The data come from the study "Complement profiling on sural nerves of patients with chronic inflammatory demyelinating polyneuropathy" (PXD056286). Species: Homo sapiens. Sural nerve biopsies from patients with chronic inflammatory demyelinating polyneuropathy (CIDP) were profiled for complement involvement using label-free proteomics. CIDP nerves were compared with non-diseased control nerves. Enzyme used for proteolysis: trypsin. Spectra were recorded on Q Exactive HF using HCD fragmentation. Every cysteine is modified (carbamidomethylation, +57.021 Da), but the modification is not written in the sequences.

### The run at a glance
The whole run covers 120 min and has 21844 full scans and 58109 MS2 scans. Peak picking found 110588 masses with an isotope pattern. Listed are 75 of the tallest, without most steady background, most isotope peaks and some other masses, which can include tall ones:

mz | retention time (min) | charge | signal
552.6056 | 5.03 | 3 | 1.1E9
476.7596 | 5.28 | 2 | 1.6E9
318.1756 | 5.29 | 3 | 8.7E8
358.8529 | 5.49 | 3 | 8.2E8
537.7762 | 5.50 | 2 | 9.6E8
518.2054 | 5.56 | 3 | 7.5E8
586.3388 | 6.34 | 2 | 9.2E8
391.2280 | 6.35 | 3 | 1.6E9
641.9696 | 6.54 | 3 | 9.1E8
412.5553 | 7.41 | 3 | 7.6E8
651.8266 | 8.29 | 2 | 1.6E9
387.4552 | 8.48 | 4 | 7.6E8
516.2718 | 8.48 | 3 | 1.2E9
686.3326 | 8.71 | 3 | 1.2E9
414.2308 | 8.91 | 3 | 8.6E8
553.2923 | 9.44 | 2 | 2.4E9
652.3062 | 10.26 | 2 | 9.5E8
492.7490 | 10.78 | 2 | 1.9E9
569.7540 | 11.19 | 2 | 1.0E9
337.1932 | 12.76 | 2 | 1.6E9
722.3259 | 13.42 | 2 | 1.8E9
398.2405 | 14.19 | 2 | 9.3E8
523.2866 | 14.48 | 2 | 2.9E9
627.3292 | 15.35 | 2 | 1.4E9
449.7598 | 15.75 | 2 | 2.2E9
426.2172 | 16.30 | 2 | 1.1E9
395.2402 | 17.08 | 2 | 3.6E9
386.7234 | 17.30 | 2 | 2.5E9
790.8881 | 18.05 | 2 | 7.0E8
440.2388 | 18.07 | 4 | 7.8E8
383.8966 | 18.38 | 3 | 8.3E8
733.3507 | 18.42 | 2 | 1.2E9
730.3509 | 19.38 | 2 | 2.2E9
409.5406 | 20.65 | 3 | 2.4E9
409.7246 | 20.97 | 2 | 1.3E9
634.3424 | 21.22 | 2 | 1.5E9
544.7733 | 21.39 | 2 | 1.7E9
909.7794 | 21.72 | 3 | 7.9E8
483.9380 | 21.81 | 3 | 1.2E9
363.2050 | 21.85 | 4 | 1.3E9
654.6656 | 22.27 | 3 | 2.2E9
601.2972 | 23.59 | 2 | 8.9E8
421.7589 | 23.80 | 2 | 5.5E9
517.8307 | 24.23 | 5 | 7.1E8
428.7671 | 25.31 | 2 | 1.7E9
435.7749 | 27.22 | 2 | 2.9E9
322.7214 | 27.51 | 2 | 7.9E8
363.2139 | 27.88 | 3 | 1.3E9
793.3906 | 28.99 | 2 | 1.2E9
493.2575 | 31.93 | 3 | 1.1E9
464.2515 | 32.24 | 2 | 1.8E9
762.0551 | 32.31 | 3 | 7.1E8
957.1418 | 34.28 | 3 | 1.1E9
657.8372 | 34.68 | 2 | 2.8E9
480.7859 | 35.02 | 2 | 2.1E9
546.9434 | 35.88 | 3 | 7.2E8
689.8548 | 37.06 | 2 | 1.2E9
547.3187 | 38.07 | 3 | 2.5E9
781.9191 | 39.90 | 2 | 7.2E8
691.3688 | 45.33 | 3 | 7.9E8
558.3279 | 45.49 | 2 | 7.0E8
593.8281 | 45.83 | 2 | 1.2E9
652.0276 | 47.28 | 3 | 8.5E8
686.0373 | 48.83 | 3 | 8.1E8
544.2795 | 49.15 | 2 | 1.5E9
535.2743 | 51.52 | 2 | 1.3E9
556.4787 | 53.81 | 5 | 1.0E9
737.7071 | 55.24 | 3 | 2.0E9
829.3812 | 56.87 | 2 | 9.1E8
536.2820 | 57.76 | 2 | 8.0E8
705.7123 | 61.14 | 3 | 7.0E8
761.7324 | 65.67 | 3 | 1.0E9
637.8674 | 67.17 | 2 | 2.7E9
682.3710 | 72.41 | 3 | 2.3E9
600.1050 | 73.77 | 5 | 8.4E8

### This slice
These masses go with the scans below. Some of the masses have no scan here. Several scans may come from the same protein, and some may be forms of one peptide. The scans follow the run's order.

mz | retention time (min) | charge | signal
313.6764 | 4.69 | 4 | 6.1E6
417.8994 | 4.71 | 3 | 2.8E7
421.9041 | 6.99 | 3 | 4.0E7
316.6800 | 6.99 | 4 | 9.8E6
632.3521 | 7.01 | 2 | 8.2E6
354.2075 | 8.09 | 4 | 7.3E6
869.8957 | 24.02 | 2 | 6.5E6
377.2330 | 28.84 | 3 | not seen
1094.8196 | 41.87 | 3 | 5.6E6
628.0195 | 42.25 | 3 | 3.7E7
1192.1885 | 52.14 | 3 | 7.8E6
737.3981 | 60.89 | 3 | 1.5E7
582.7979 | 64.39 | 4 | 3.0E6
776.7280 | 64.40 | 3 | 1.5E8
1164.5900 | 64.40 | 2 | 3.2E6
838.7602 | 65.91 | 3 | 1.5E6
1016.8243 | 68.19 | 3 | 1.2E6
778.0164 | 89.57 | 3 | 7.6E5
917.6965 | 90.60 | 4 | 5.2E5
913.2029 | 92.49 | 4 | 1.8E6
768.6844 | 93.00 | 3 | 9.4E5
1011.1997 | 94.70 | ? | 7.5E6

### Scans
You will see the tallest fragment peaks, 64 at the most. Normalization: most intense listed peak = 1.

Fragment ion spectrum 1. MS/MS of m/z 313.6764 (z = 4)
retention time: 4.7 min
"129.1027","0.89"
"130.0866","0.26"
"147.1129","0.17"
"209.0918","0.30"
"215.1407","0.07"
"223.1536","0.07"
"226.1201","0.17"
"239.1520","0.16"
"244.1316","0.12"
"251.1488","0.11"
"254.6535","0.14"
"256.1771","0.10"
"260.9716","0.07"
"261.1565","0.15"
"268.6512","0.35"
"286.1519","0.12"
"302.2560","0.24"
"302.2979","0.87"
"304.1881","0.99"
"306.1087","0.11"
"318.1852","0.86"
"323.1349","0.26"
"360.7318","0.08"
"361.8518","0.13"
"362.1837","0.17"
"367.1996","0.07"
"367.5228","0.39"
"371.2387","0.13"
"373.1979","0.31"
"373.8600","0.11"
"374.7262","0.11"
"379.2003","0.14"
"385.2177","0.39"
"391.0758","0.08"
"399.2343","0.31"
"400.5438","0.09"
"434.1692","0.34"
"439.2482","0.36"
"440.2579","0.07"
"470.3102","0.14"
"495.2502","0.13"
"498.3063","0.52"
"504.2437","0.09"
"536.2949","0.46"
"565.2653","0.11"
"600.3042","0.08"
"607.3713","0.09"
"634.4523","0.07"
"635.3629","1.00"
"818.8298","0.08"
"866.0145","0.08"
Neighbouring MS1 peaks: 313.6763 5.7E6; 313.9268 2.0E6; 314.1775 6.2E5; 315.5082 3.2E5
Best match: VREIHLENNK
Match confidence: 99%
Other possibilities: none
Peak identities:
147.1129  y1
261.1565  y2
504.2437  y4
256.1771  b2
385.2177  b3
498.3063  b4
635.3629  b5
318.1852  b5^2
374.7262  b6^2
439.2482  b7^2
129.1027  y1-H2O
130.0866  y1-NH3
244.1316  y2-NH3
600.3042  y5-NH3
239.1520  b2-NH3
470.3102  a4
607.3713  a5
399.2343  internal REI
536.2949  internal REIH

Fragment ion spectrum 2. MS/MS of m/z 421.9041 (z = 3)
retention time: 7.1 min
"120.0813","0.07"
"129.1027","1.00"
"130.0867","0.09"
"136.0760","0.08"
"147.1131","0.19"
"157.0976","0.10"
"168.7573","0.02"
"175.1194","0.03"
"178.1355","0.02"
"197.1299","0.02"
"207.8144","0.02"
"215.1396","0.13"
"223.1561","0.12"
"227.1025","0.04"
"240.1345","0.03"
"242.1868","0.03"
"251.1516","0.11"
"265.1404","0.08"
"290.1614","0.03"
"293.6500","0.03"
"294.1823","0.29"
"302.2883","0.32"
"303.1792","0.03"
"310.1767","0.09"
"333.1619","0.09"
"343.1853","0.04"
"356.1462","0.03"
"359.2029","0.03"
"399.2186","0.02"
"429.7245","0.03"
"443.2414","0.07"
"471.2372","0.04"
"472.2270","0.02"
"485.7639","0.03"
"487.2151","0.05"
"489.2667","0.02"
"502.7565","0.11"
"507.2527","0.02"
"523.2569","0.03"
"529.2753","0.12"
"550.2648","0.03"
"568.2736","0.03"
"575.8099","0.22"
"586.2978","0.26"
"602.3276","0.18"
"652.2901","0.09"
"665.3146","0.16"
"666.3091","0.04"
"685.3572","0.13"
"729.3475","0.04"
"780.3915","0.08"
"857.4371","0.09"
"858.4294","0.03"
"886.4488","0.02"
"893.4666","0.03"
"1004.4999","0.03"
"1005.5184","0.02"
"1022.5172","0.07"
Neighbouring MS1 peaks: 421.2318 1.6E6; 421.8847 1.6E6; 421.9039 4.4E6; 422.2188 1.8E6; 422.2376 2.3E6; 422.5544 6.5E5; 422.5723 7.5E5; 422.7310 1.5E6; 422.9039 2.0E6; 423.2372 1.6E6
Best match: IKEIKENDFK
Match confidence: 99%
Other possibilities: none
Peak identities:
147.1131  y1
294.1823  y2
523.2569  y4
652.2901  y5
780.3915  y6
893.4666  y7
1022.5172  y8
575.8099  y9^2
242.1868  b2
485.7639  b8^2
129.1027  y1-H2O
130.0867  y1-NH3
1004.4999  y8-H2O
502.7565  y8-H2O^2
487.2151  internal KEND
120.0813  immonium F

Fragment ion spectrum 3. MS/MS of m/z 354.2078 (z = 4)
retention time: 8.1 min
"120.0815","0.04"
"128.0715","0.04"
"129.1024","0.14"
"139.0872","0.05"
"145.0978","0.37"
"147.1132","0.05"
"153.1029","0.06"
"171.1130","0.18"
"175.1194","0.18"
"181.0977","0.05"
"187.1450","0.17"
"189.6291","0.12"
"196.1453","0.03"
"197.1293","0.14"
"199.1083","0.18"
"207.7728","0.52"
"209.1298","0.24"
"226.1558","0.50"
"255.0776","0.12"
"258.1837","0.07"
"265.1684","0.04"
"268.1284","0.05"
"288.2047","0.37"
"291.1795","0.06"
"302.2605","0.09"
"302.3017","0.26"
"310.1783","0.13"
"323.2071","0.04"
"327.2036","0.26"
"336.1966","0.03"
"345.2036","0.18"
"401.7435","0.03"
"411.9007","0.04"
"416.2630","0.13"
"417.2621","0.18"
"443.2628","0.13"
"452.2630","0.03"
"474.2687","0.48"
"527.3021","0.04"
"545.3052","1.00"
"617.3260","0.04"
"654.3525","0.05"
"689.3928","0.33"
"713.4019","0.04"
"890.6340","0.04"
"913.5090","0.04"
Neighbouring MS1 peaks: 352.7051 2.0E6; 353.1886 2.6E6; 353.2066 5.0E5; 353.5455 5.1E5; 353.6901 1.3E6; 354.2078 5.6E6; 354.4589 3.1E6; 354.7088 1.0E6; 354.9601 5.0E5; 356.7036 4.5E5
Best match: unknown

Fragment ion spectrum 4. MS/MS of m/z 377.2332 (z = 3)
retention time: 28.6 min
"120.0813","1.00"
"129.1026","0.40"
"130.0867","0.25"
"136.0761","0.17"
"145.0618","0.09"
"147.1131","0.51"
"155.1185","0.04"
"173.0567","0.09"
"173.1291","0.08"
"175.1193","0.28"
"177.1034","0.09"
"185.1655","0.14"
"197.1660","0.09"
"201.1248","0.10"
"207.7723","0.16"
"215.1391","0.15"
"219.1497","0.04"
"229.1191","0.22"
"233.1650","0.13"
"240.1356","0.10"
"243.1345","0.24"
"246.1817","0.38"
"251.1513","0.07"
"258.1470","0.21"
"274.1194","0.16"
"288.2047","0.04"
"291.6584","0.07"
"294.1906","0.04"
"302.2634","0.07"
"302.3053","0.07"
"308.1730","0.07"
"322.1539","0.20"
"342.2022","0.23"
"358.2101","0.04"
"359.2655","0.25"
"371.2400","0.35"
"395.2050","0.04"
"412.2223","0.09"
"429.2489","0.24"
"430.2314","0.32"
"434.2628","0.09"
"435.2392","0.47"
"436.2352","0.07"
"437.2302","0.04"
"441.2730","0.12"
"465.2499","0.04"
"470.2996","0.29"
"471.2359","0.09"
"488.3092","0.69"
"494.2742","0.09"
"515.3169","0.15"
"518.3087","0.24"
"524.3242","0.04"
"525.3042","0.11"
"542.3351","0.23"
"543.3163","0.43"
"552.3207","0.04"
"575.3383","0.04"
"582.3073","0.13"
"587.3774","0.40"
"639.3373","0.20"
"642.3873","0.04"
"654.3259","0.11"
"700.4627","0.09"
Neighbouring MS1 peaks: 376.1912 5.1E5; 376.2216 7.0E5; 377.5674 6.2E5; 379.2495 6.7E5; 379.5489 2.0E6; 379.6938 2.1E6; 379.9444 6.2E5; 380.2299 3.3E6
Best match: AGIISTVEVLK
Match confidence: 65%
Other possibilities: none
Peak identities:
147.1131  y1
359.2655  y3
488.3092  y4
587.3774  y5
294.1906  y5^2
543.3163  b6
642.3873  b7
129.1026  y1-H2O
130.0867  y1-NH3
470.2996  y4-H2O
525.3042  b6-H2O
515.3169  a6
342.2022  internal EVL
441.2730  internal VEVL

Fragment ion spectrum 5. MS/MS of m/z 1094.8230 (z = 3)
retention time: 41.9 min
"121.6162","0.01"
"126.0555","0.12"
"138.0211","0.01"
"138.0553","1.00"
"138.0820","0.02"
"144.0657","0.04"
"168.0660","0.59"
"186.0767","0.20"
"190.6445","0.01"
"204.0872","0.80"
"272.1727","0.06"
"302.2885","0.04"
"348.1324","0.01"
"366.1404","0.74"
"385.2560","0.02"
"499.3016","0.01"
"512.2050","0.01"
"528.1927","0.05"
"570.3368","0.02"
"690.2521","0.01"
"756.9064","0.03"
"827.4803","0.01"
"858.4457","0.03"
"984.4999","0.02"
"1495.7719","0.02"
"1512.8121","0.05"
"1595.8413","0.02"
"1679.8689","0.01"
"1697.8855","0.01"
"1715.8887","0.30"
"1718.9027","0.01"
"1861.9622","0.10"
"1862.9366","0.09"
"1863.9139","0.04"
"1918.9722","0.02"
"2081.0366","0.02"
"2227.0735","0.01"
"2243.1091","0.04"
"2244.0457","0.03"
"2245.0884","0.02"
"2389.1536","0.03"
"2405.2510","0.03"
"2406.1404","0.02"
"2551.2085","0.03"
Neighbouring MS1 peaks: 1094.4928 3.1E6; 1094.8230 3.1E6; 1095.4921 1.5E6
Best match: ITDIEN[+1768.6395]GSLANIPR as its M+1 isotope
Match confidence: 90%
Other possibilities: none
Peak identities:
272.1727  y2
385.2560  y3
499.3016  y4
570.3368  y5
827.4803  y8
138.0553  ox HexNAc fragment
144.0657  ox HexNAc fragment
168.0660  ox HexNAc-2H2O
186.0767  ox HexNAc-H2O
204.0872  ox HexNAc
366.1404  ox HexHexNAc
512.2050  ox HexHexNAcFuc
528.1927  ox Hex2HexNAc
756.9064  Y0^2
858.4457  Y1^2
1512.8121  Y0
1715.8887  Y1
1861.9622  Y1+Fuc
1918.9722  Y2
2081.0366  Y3

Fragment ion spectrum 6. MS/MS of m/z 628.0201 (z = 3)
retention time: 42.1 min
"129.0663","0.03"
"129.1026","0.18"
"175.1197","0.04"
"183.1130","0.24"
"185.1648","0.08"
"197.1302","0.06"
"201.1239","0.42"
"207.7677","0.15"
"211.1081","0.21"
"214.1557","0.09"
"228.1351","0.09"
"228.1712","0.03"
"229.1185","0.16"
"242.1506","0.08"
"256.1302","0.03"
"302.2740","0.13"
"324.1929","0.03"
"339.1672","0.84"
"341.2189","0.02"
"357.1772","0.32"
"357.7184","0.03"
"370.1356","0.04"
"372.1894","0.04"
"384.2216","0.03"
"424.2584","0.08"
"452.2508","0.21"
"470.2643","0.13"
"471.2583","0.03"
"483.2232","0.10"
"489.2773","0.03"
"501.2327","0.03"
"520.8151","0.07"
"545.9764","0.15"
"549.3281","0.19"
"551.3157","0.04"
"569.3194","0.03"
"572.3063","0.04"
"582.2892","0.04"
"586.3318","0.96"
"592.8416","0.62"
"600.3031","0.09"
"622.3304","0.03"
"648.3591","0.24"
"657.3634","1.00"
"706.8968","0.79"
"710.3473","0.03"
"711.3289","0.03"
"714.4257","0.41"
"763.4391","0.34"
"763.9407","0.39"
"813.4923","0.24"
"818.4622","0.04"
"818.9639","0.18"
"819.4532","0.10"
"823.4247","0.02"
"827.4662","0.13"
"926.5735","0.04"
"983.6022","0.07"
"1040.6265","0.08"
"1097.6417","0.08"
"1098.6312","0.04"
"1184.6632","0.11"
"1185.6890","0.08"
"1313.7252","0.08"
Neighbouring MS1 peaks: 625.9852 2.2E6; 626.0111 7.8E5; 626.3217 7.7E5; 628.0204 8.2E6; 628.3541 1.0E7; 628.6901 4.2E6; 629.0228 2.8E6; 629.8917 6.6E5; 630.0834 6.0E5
Best match: none found

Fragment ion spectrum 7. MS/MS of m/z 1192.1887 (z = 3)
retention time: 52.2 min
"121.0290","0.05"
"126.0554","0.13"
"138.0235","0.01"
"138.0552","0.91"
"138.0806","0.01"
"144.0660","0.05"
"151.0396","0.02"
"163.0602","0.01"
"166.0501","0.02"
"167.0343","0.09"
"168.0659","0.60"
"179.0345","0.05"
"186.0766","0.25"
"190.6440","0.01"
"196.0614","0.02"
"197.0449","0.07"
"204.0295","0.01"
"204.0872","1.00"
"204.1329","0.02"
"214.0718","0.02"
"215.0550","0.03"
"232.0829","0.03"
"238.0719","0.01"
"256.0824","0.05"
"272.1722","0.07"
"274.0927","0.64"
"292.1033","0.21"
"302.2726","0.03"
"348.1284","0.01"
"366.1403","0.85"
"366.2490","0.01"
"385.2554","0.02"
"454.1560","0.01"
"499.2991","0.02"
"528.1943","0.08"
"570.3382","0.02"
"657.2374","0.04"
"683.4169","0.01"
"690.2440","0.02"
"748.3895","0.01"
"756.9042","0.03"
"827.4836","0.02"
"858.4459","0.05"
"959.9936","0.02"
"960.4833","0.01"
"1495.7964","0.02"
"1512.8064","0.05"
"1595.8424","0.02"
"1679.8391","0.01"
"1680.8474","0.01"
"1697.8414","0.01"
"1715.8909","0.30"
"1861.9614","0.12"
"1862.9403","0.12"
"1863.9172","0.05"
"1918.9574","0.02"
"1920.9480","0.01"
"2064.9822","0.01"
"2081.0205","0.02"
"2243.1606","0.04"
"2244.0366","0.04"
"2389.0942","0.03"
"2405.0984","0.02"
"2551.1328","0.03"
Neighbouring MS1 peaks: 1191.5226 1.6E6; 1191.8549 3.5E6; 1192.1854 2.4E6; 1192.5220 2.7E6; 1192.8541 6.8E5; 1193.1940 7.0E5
Best match: ITDIEN[+2059.7349]GSLANIPR as its M+2 isotope
Match confidence: 90%
Other possibilities: none
Peak identities:
272.1722  y2
385.2554  y3
499.2991  y4
570.3382  y5
683.4169  y6
827.4836  y8
138.0552  ox HexNAc fragment
144.0660  ox HexNAc fragment
168.0659  ox HexNAc-2H2O
186.0766  ox HexNAc-H2O
204.0872  ox HexNAc
274.0927  ox NeuAc-H2O
292.1033  ox NeuAc
366.1403  ox HexHexNAc
528.1943  ox Hex2HexNAc
657.2374  ox HexHexNAcNeuAc
756.9042  Y0^2
858.4459  Y1^2
959.9936  Y2^2
1512.8064  Y0
1715.8909  Y1
1861.9614  Y1+Fuc
1918.9574  Y2
2081.0205  Y3
2405.0984  Y5

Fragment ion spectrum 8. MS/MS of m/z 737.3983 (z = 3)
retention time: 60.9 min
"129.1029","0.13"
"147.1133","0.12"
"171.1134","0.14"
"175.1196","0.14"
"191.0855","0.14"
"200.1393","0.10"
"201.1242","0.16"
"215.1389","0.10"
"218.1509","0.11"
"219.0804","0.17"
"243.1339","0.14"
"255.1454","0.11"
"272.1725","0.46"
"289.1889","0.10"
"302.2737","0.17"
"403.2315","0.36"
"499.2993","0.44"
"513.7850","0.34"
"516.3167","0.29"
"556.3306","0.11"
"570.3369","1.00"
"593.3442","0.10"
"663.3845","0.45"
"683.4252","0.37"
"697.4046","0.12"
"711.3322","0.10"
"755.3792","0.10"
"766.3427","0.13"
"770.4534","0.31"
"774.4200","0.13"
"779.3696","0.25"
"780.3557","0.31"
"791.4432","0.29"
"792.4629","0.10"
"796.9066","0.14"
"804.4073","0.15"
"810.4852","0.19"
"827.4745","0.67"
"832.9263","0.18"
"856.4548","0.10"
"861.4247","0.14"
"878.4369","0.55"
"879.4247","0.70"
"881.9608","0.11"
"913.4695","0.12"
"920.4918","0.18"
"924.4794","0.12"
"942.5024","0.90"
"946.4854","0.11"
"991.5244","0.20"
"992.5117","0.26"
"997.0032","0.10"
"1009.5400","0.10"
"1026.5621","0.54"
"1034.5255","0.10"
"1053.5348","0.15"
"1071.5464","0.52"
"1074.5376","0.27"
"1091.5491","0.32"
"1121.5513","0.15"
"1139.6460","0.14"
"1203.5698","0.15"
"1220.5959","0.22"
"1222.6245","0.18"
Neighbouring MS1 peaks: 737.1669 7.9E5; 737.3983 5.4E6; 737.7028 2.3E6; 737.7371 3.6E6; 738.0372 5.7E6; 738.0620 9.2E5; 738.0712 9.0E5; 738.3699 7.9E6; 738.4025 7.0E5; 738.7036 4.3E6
Best match: LGLGNNKITDIEN[+0.9840]GSLANIPR
Match confidence: 99%
Other possibilities: none
Peak identities:
175.1196  y1
272.1725  y2
499.2993  y4
570.3369  y5
683.4252  y6
770.4534  y7
827.4745  y8
942.5024  y9
1071.5464  y10
171.1134  b2
697.4046  b7
810.4852  b8
1026.5621  b10
513.7850  b10^2
1139.6460  b11
856.4548  b17^2
913.4695  b18^2
255.1454  y2-NH3
1053.5348  y10-H2O
1009.5400  b10-NH3
755.3792  b15-H2O^2
201.1242  internal SL
215.1389  internal IT
243.1339  internal IE

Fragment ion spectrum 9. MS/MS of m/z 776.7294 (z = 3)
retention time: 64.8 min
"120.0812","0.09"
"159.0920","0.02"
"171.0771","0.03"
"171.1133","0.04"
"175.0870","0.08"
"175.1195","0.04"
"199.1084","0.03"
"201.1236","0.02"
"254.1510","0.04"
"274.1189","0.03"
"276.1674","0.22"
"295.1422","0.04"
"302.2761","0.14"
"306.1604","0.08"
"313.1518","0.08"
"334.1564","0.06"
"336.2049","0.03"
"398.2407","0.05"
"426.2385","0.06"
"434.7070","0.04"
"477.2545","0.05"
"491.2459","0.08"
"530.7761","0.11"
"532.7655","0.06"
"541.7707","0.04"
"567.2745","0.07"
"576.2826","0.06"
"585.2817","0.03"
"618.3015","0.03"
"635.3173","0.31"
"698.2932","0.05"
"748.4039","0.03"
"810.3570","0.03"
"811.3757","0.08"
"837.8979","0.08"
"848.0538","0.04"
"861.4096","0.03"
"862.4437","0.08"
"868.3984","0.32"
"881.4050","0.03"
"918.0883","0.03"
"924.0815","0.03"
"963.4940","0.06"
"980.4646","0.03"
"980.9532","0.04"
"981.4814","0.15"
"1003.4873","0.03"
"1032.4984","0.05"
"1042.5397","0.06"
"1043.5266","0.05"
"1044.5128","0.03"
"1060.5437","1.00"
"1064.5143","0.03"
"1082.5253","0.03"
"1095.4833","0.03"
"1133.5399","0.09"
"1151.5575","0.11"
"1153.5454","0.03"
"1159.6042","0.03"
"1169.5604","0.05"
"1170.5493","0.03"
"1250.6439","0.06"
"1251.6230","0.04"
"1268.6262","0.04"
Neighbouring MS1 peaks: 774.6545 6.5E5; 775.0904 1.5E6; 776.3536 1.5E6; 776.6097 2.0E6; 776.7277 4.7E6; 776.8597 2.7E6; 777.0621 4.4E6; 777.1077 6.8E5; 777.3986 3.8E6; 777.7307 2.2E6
Best match: VVHCSDLGLTSVPTNIPFDTR
Match confidence: 99%
Other possibilities: none
Peak identities:
175.1195  y1
276.1674  y2
635.3173  y5
748.4039  y6
862.4437  y7
963.4940  y8
1060.5437  y9
530.7761  y9^2
1159.6042  y10
336.2049  b3
698.2932  b6
811.3757  b7
868.3984  b8
434.7070  b8^2
981.4814  b9
491.2459  b9^2
1082.5253  b10
541.7707  b10^2
1169.5604  b11
585.2817  b11^2
1268.6262  b12
1042.5397  y9-H2O
1043.5266  y9-NH3
1064.5143  b10-H2O
532.7655  b10-H2O^2
1151.5575  b11-H2O
576.2826  b11-H2O^2
171.1133  internal LG
199.1084  internal PT
295.1422  internal PTN-H2O
313.1518  internal PTN
426.2385  internal PTNI
120.0812  immonium F

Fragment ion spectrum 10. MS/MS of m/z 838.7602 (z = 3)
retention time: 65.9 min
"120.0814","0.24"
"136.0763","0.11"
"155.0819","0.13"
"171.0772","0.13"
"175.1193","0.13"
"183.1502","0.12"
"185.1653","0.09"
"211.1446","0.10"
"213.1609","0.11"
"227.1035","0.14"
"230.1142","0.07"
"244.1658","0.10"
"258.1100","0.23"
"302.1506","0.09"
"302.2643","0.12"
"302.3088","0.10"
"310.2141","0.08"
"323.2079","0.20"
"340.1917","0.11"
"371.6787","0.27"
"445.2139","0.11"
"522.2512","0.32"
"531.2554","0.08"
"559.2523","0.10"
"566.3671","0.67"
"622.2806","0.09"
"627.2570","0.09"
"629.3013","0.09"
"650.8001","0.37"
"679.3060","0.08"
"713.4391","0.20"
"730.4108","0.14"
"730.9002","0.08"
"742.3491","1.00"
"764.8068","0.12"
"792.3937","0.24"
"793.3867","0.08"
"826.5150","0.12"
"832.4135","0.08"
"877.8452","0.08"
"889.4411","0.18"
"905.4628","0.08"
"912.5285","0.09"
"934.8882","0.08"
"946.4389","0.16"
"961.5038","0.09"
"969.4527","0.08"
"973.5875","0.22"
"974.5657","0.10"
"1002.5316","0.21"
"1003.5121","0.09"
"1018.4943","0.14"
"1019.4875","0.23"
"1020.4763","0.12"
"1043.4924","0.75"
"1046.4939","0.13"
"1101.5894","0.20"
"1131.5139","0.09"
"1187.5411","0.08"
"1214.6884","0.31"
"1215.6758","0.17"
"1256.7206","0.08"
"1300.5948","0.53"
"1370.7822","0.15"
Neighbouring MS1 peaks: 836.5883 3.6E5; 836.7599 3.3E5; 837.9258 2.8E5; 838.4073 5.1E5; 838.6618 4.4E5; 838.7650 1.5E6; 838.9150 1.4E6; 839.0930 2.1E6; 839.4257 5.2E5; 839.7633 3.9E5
Best match: IVPLPGPP[+15.9949]GAEGLP[+15.9949]GSPGFP[+15.9949]GPQGDR
Match confidence: 60%
Other possibilities: IVPLP[+15.9949]GPPGAEGLP[+15.9949]GSPGFP[+15.9949]GPQGDR (10%)
Peak identities (first sequence):
175.1193  y1
629.3013  y6
742.3491  y7
371.6787  y7^2
445.2139  y8^2
946.4389  y9
1043.4924  y10
522.2512  y10^2
1187.5411  y12
1300.5948  y13
650.8001  y13^2
969.4527  y20^2
1046.4939  y22^2
213.1609  b2
310.2141  b3
1101.5894  b12
1214.6884  b13
185.1653  a2
155.0819  internal PG
171.0772  internal P[+15.9949]G
183.1502  internal PL-CO
211.1446  internal PL
258.1100  internal GAE
302.1506  internal PGF
559.2523  internal P[+15.9949]GSPGF
120.0814  immonium F

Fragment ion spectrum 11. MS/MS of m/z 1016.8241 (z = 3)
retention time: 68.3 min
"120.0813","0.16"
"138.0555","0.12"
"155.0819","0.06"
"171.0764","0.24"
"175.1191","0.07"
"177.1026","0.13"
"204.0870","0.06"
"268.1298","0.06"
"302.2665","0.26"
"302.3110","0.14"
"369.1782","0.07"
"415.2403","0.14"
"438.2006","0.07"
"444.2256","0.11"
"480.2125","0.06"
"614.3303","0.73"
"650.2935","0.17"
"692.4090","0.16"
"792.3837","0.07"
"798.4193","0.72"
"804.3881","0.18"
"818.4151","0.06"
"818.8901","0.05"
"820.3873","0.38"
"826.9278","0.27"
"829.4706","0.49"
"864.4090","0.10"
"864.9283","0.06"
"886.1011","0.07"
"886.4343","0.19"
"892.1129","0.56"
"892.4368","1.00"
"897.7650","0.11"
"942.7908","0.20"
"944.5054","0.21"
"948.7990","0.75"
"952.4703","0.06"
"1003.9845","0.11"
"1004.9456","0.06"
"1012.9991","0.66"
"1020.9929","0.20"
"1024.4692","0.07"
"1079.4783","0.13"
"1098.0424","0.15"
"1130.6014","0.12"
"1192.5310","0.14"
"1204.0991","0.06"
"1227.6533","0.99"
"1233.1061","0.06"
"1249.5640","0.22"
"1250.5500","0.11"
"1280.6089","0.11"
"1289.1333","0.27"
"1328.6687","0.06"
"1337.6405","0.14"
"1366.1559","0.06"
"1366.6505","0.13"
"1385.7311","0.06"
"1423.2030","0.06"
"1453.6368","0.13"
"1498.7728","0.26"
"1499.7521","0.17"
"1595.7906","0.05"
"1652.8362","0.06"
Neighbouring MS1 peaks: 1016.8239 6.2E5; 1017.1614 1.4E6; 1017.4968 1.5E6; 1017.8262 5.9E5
Best match: GFP[+15.9949]GPP[+15.9949]GPDGLPGSMGPP[+15.9949]GTPSVDHGFLVTR
Match confidence: 70%
Other possibilities: none
Peak identities:
175.1191  y1
692.4090  y6
829.4706  y7
415.2403  y7^2
944.5054  y8
1130.6014  y10
1227.6533  y11
614.3303  y11^2
1385.7311  y13
1498.7728  y14
1595.7906  y15
798.4193  y15^2
1652.8362  y16
826.9278  y16^2
892.4368  y17^2
1012.9991  y20^2
1098.0424  y22^2
1204.0991  y24^2
1289.1333  y26^2
1366.1559  y28^2
948.7990  y29^3
1024.4692  b11
1453.6368  b16
1337.6405  b28^2
818.4151  y16-NH3^2
1003.9845  y20-H2O^2
1280.6089  y26-NH3^2
1328.6687  y27-H2O^2
177.1026  a2
155.0819  internal GP
171.0764  internal P[+15.9949]G
268.1298  internal P[+15.9949]GP
369.1782  internal PP[+15.9949]GT
438.2006  internal P[+15.9949]GPP[+15.9949]G
480.2125  internal PP[+15.9949]GPD
120.0813  immonium F
1366.6505  y28^2 13C

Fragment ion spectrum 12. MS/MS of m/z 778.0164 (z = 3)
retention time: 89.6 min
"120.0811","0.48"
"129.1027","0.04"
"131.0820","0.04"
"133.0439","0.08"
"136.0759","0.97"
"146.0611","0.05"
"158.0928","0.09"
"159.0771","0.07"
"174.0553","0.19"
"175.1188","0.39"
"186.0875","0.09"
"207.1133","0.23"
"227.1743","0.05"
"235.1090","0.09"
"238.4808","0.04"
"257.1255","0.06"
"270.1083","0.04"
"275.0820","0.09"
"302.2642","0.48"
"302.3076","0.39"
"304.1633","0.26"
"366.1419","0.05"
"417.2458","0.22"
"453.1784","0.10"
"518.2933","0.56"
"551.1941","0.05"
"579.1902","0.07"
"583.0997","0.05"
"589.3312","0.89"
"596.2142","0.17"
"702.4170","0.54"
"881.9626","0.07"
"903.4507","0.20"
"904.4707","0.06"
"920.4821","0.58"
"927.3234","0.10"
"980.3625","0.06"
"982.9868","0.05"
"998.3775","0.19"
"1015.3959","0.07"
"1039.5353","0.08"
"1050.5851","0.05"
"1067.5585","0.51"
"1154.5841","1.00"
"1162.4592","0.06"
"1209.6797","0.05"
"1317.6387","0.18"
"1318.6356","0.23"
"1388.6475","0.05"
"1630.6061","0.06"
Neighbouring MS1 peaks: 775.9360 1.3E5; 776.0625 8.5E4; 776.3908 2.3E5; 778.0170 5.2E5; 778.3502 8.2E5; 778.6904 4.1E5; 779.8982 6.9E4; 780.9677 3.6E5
Best match: GTCNYYANAYSFW[+31.9898]LATIER
Match confidence: 90%
Other possibilities: none
Peak identities:
175.1188  y1
304.1633  y2
417.2458  y3
518.2933  y4
589.3312  y5
702.4170  y6
920.4821  y7
1067.5585  y8
1154.5841  y9
1317.6387  y10
159.0771  b2
596.2142  b5
1015.3959  b9
1630.6061  b13
158.0928  y1-NH3
903.4507  y7-NH3
579.1902  b5-NH3
927.3234  b8-NH3
998.3775  b9-NH3
131.0820  a2
186.0875  internal AN
207.1133  internal YA-CO
235.1090  internal YA
257.1255  internal ANA
275.0820  internal CN
453.1784  internal SFW[+31.9898]
120.0811  immonium F
133.0439  immonium C(cam)
136.0759  immonium Y
1318.6356  y10 13C

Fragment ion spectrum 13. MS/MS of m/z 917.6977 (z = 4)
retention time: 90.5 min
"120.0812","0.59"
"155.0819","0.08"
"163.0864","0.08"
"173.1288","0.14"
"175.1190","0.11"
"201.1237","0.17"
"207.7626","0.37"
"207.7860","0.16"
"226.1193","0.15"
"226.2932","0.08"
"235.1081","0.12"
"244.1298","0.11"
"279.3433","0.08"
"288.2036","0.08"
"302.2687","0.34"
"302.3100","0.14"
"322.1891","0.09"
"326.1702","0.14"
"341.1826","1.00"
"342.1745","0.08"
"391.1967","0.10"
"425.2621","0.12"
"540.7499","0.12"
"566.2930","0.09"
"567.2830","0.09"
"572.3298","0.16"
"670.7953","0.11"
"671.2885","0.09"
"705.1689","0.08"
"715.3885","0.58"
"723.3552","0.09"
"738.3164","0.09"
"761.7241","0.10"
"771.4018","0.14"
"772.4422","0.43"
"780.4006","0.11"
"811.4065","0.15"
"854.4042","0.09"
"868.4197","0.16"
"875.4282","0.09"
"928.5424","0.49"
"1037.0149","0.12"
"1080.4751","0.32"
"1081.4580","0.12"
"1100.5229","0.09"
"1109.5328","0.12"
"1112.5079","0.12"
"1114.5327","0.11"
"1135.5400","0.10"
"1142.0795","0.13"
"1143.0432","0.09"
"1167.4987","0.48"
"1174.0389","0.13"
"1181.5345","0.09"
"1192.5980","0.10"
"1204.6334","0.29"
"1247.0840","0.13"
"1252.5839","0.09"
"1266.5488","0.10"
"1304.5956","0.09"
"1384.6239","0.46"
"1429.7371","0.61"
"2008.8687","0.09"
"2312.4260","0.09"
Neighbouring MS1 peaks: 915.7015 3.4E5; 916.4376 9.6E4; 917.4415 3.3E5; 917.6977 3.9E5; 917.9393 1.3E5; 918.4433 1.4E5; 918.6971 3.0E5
Best match: GMNALHVLEM[+15.9949]SANPLDNN[+0.9840]GIEPGAFEGVTVFHIR as its M+1 isotope
Match confidence: 75%
Other possibilities: GMNALHVLEM[+15.9949]SANPLDN[+0.9840]NGIEPGAFEGVTVFHIR as its M+1 isotope (15%)
Peak identities (first sequence):
175.1190  y1
288.2036  y2
425.2621  y3
572.3298  y4
772.4422  y6
928.5424  y8
1204.6334  y10
1429.7371  y13
715.3885  y13^2
1037.0149  y19^2
1142.0795  y21^2
761.7241  y21^3
723.3552  b7
1112.5079  b10
1384.6239  b13
771.4018  y14-NH3^2
1181.5345  b11-H2O
1252.5839  b12-H2O
155.0819  internal PG
173.1288  internal VT-CO
201.1237  internal VT
226.1193  internal PGA
322.1891  internal ALH
326.1702  internal PLD
120.0812  immonium F

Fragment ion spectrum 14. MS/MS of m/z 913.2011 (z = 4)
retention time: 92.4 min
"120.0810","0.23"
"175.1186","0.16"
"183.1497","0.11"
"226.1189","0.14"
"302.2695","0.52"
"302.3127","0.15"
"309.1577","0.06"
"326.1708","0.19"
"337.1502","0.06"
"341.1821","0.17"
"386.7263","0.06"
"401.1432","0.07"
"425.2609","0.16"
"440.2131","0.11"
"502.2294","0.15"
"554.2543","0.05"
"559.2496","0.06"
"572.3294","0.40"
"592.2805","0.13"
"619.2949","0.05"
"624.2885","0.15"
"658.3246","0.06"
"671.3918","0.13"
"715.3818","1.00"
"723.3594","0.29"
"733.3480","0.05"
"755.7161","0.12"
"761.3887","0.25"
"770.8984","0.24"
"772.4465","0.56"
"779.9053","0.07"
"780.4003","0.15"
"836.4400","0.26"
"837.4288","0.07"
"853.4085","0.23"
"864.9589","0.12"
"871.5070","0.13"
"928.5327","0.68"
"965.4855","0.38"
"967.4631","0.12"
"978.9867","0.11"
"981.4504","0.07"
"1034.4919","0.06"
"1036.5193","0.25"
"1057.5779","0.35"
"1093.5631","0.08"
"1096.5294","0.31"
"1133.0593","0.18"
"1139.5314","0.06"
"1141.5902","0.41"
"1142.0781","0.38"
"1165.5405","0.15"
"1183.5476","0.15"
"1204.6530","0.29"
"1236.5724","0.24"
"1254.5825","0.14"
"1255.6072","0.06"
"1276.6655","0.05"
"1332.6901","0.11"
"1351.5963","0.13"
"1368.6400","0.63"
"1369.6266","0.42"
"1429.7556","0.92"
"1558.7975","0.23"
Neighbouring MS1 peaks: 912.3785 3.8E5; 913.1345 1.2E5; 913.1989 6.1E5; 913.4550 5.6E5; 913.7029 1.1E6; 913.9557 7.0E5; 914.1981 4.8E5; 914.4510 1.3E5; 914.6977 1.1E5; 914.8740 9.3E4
Best match: GMNALHVLEMSANPLDNNGIEPGAFEGVTVFHIR
Match confidence: 99%
Other possibilities: none
Peak identities:
175.1186  y1
425.2609  y3
572.3294  y4
671.3918  y5
772.4465  y6
386.7263  y6^2
871.5070  y7
928.5327  y8
1057.5779  y9
1204.6530  y10
1332.6901  y12
1429.7556  y13
715.3818  y13^2
1558.7975  y14
779.9053  y14^2
864.9589  y16^2
978.9867  y18^2
1036.5193  y19^2
1141.5902  y21^2
761.3887  y21^3
624.2885  b6
723.3594  b7
836.4400  b8
965.4855  b9
1096.5294  b10
1183.5476  b11
592.2805  b11^2
1254.5825  b12
1368.6400  b13
733.3480  b14^2
770.8984  y14-H2O^2
1133.0593  y21-NH3^2
1165.5405  b11-H2O
1236.5724  b12-H2O
619.2949  b12-NH3^2
1351.5963  b13-NH3
981.4504  b19-NH3^2
226.1189  internal PGA
326.1708  internal PLD
401.1432  internal DNNG
440.2131  internal NPLD
502.2294  internal PGAFE
554.2543  internal PLDNN
559.2496  internal PGAFEG
120.0810  immonium F

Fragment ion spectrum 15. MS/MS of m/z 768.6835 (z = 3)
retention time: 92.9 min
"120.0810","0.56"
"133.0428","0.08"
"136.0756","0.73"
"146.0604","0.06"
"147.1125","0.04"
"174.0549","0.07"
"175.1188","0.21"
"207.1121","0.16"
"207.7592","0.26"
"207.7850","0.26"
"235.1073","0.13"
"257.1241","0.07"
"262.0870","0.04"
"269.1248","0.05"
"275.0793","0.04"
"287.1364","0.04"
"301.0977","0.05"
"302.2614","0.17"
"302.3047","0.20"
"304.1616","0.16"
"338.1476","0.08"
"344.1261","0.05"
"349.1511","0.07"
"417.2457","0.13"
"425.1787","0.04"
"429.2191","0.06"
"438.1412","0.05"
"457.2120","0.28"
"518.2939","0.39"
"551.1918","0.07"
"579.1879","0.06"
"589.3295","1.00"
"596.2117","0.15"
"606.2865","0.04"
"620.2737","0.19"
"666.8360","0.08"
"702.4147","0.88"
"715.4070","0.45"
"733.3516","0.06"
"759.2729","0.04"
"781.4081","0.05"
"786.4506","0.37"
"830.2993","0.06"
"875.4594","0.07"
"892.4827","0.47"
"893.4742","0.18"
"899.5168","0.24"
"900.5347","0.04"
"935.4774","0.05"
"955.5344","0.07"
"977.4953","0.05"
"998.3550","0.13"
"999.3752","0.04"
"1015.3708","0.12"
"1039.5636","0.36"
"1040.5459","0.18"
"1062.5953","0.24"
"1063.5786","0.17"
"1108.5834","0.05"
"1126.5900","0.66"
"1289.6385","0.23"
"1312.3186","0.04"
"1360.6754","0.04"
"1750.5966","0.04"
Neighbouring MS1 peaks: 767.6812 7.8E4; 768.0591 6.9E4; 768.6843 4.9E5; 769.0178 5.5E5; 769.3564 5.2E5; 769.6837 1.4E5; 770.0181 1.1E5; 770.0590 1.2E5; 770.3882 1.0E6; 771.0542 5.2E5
Relative to scan 12, this peptide measures about 28.00 Da lighter. Recurring here: scan 12's b5, y1, y2, y3, y4, y5 and y6. Moved by the same mass: scan 12's y7 to 892.4827, y8 to 1039.5636, y9 to 1126.5900, y10 to 1289.6385.
Best match: GTCNYYANAYSFW[+3.9949]LATIER
Match confidence: 90%
Other possibilities: none
Peak identities:
175.1188  y1
304.1616  y2
417.2457  y3
518.2939  y4
589.3295  y5
702.4147  y6
892.4827  y7
1039.5636  y8
1126.5900  y9
1289.6385  y10
1360.6754  y11
596.2117  b5
759.2729  b6
287.1364  y2-NH3
875.4594  y7-NH3
1108.5834  y9-H2O
301.0977  b3-H2O
579.1879  b5-NH3
998.3550  b9-NH3
207.1121  internal YA-CO
235.1073  internal YA
257.1241  internal ANA
262.0870  internal TC
275.0793  internal CN
338.1476  internal FW[+3.9949]
349.1511  internal YAN
425.1787  internal SFW[+3.9949]
438.1412  internal CNY
120.0810  immonium F
133.0428  immonium C(cam)
136.0756  immonium Y

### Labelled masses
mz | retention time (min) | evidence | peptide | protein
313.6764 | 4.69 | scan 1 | VREIHLENNK | ASPN
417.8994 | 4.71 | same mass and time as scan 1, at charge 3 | VREIHLENNK | ASPN
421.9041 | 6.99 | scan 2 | IKEIKENDFK | ASPN
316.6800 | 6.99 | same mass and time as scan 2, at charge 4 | IKEIKENDFK | ASPN
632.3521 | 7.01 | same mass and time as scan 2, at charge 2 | IKEIKENDFK | ASPN
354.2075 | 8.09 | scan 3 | unlabelled | -
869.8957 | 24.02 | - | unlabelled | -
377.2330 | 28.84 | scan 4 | AGIISTVEVLK (uncertain) | NPEPPS, if the peptide is right
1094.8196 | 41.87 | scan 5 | ITDIEN[+1768.6395]GSLANIPR as its M+1 isotope | ASPN
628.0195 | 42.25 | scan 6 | unlabelled | -
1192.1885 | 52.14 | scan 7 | ITDIEN[+2059.7349]GSLANIPR as its M+2 isotope | ASPN
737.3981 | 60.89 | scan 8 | LGLGNNKITDIEN[+0.9840]GSLANIPR | ASPN
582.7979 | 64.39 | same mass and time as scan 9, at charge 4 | VVHCSDLGLTSVPTNIPFDTR | ASPN
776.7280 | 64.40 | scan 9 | VVHCSDLGLTSVPTNIPFDTR | ASPN
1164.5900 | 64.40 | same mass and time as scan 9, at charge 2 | VVHCSDLGLTSVPTNIPFDTR | ASPN
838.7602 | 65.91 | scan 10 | IVPLPGPP[+15.9949]GAEGLP[+15.9949]GSPGFP[+15.9949]GPQGDR (uncertain) | COL4A1, if the peptide is right
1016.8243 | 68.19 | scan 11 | GFP[+15.9949]GPP[+15.9949]GPDGLPGSMGPP[+15.9949]GTPSVDHGFLVTR (uncertain) | COL4A1, if the peptide is right
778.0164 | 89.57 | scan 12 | GTCNYYANAYSFW[+31.9898]LATIER | COL4A1
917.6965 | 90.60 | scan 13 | GMNALHVLEM[+15.9949]SANPLDNN[+0.9840]GIEPGAFEGVTVFHIR as its M+1 isotope (uncertain) | ASPN
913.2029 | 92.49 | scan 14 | GMNALHVLEMSANPLDNNGIEPGAFEGVTVFHIR | ASPN
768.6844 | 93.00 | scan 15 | GTCNYYANAYSFW[+3.9949]LATIER | COL4A1
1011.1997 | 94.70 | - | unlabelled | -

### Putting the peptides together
- Scans 1, 2, 5, 7, 8, 9, 13 and 14: 6 peptides of Asporin (ASPN, Q9BXN1). These scans cover residues 85-105, 114-123, 193-226 and 270-300 of its 380 residues.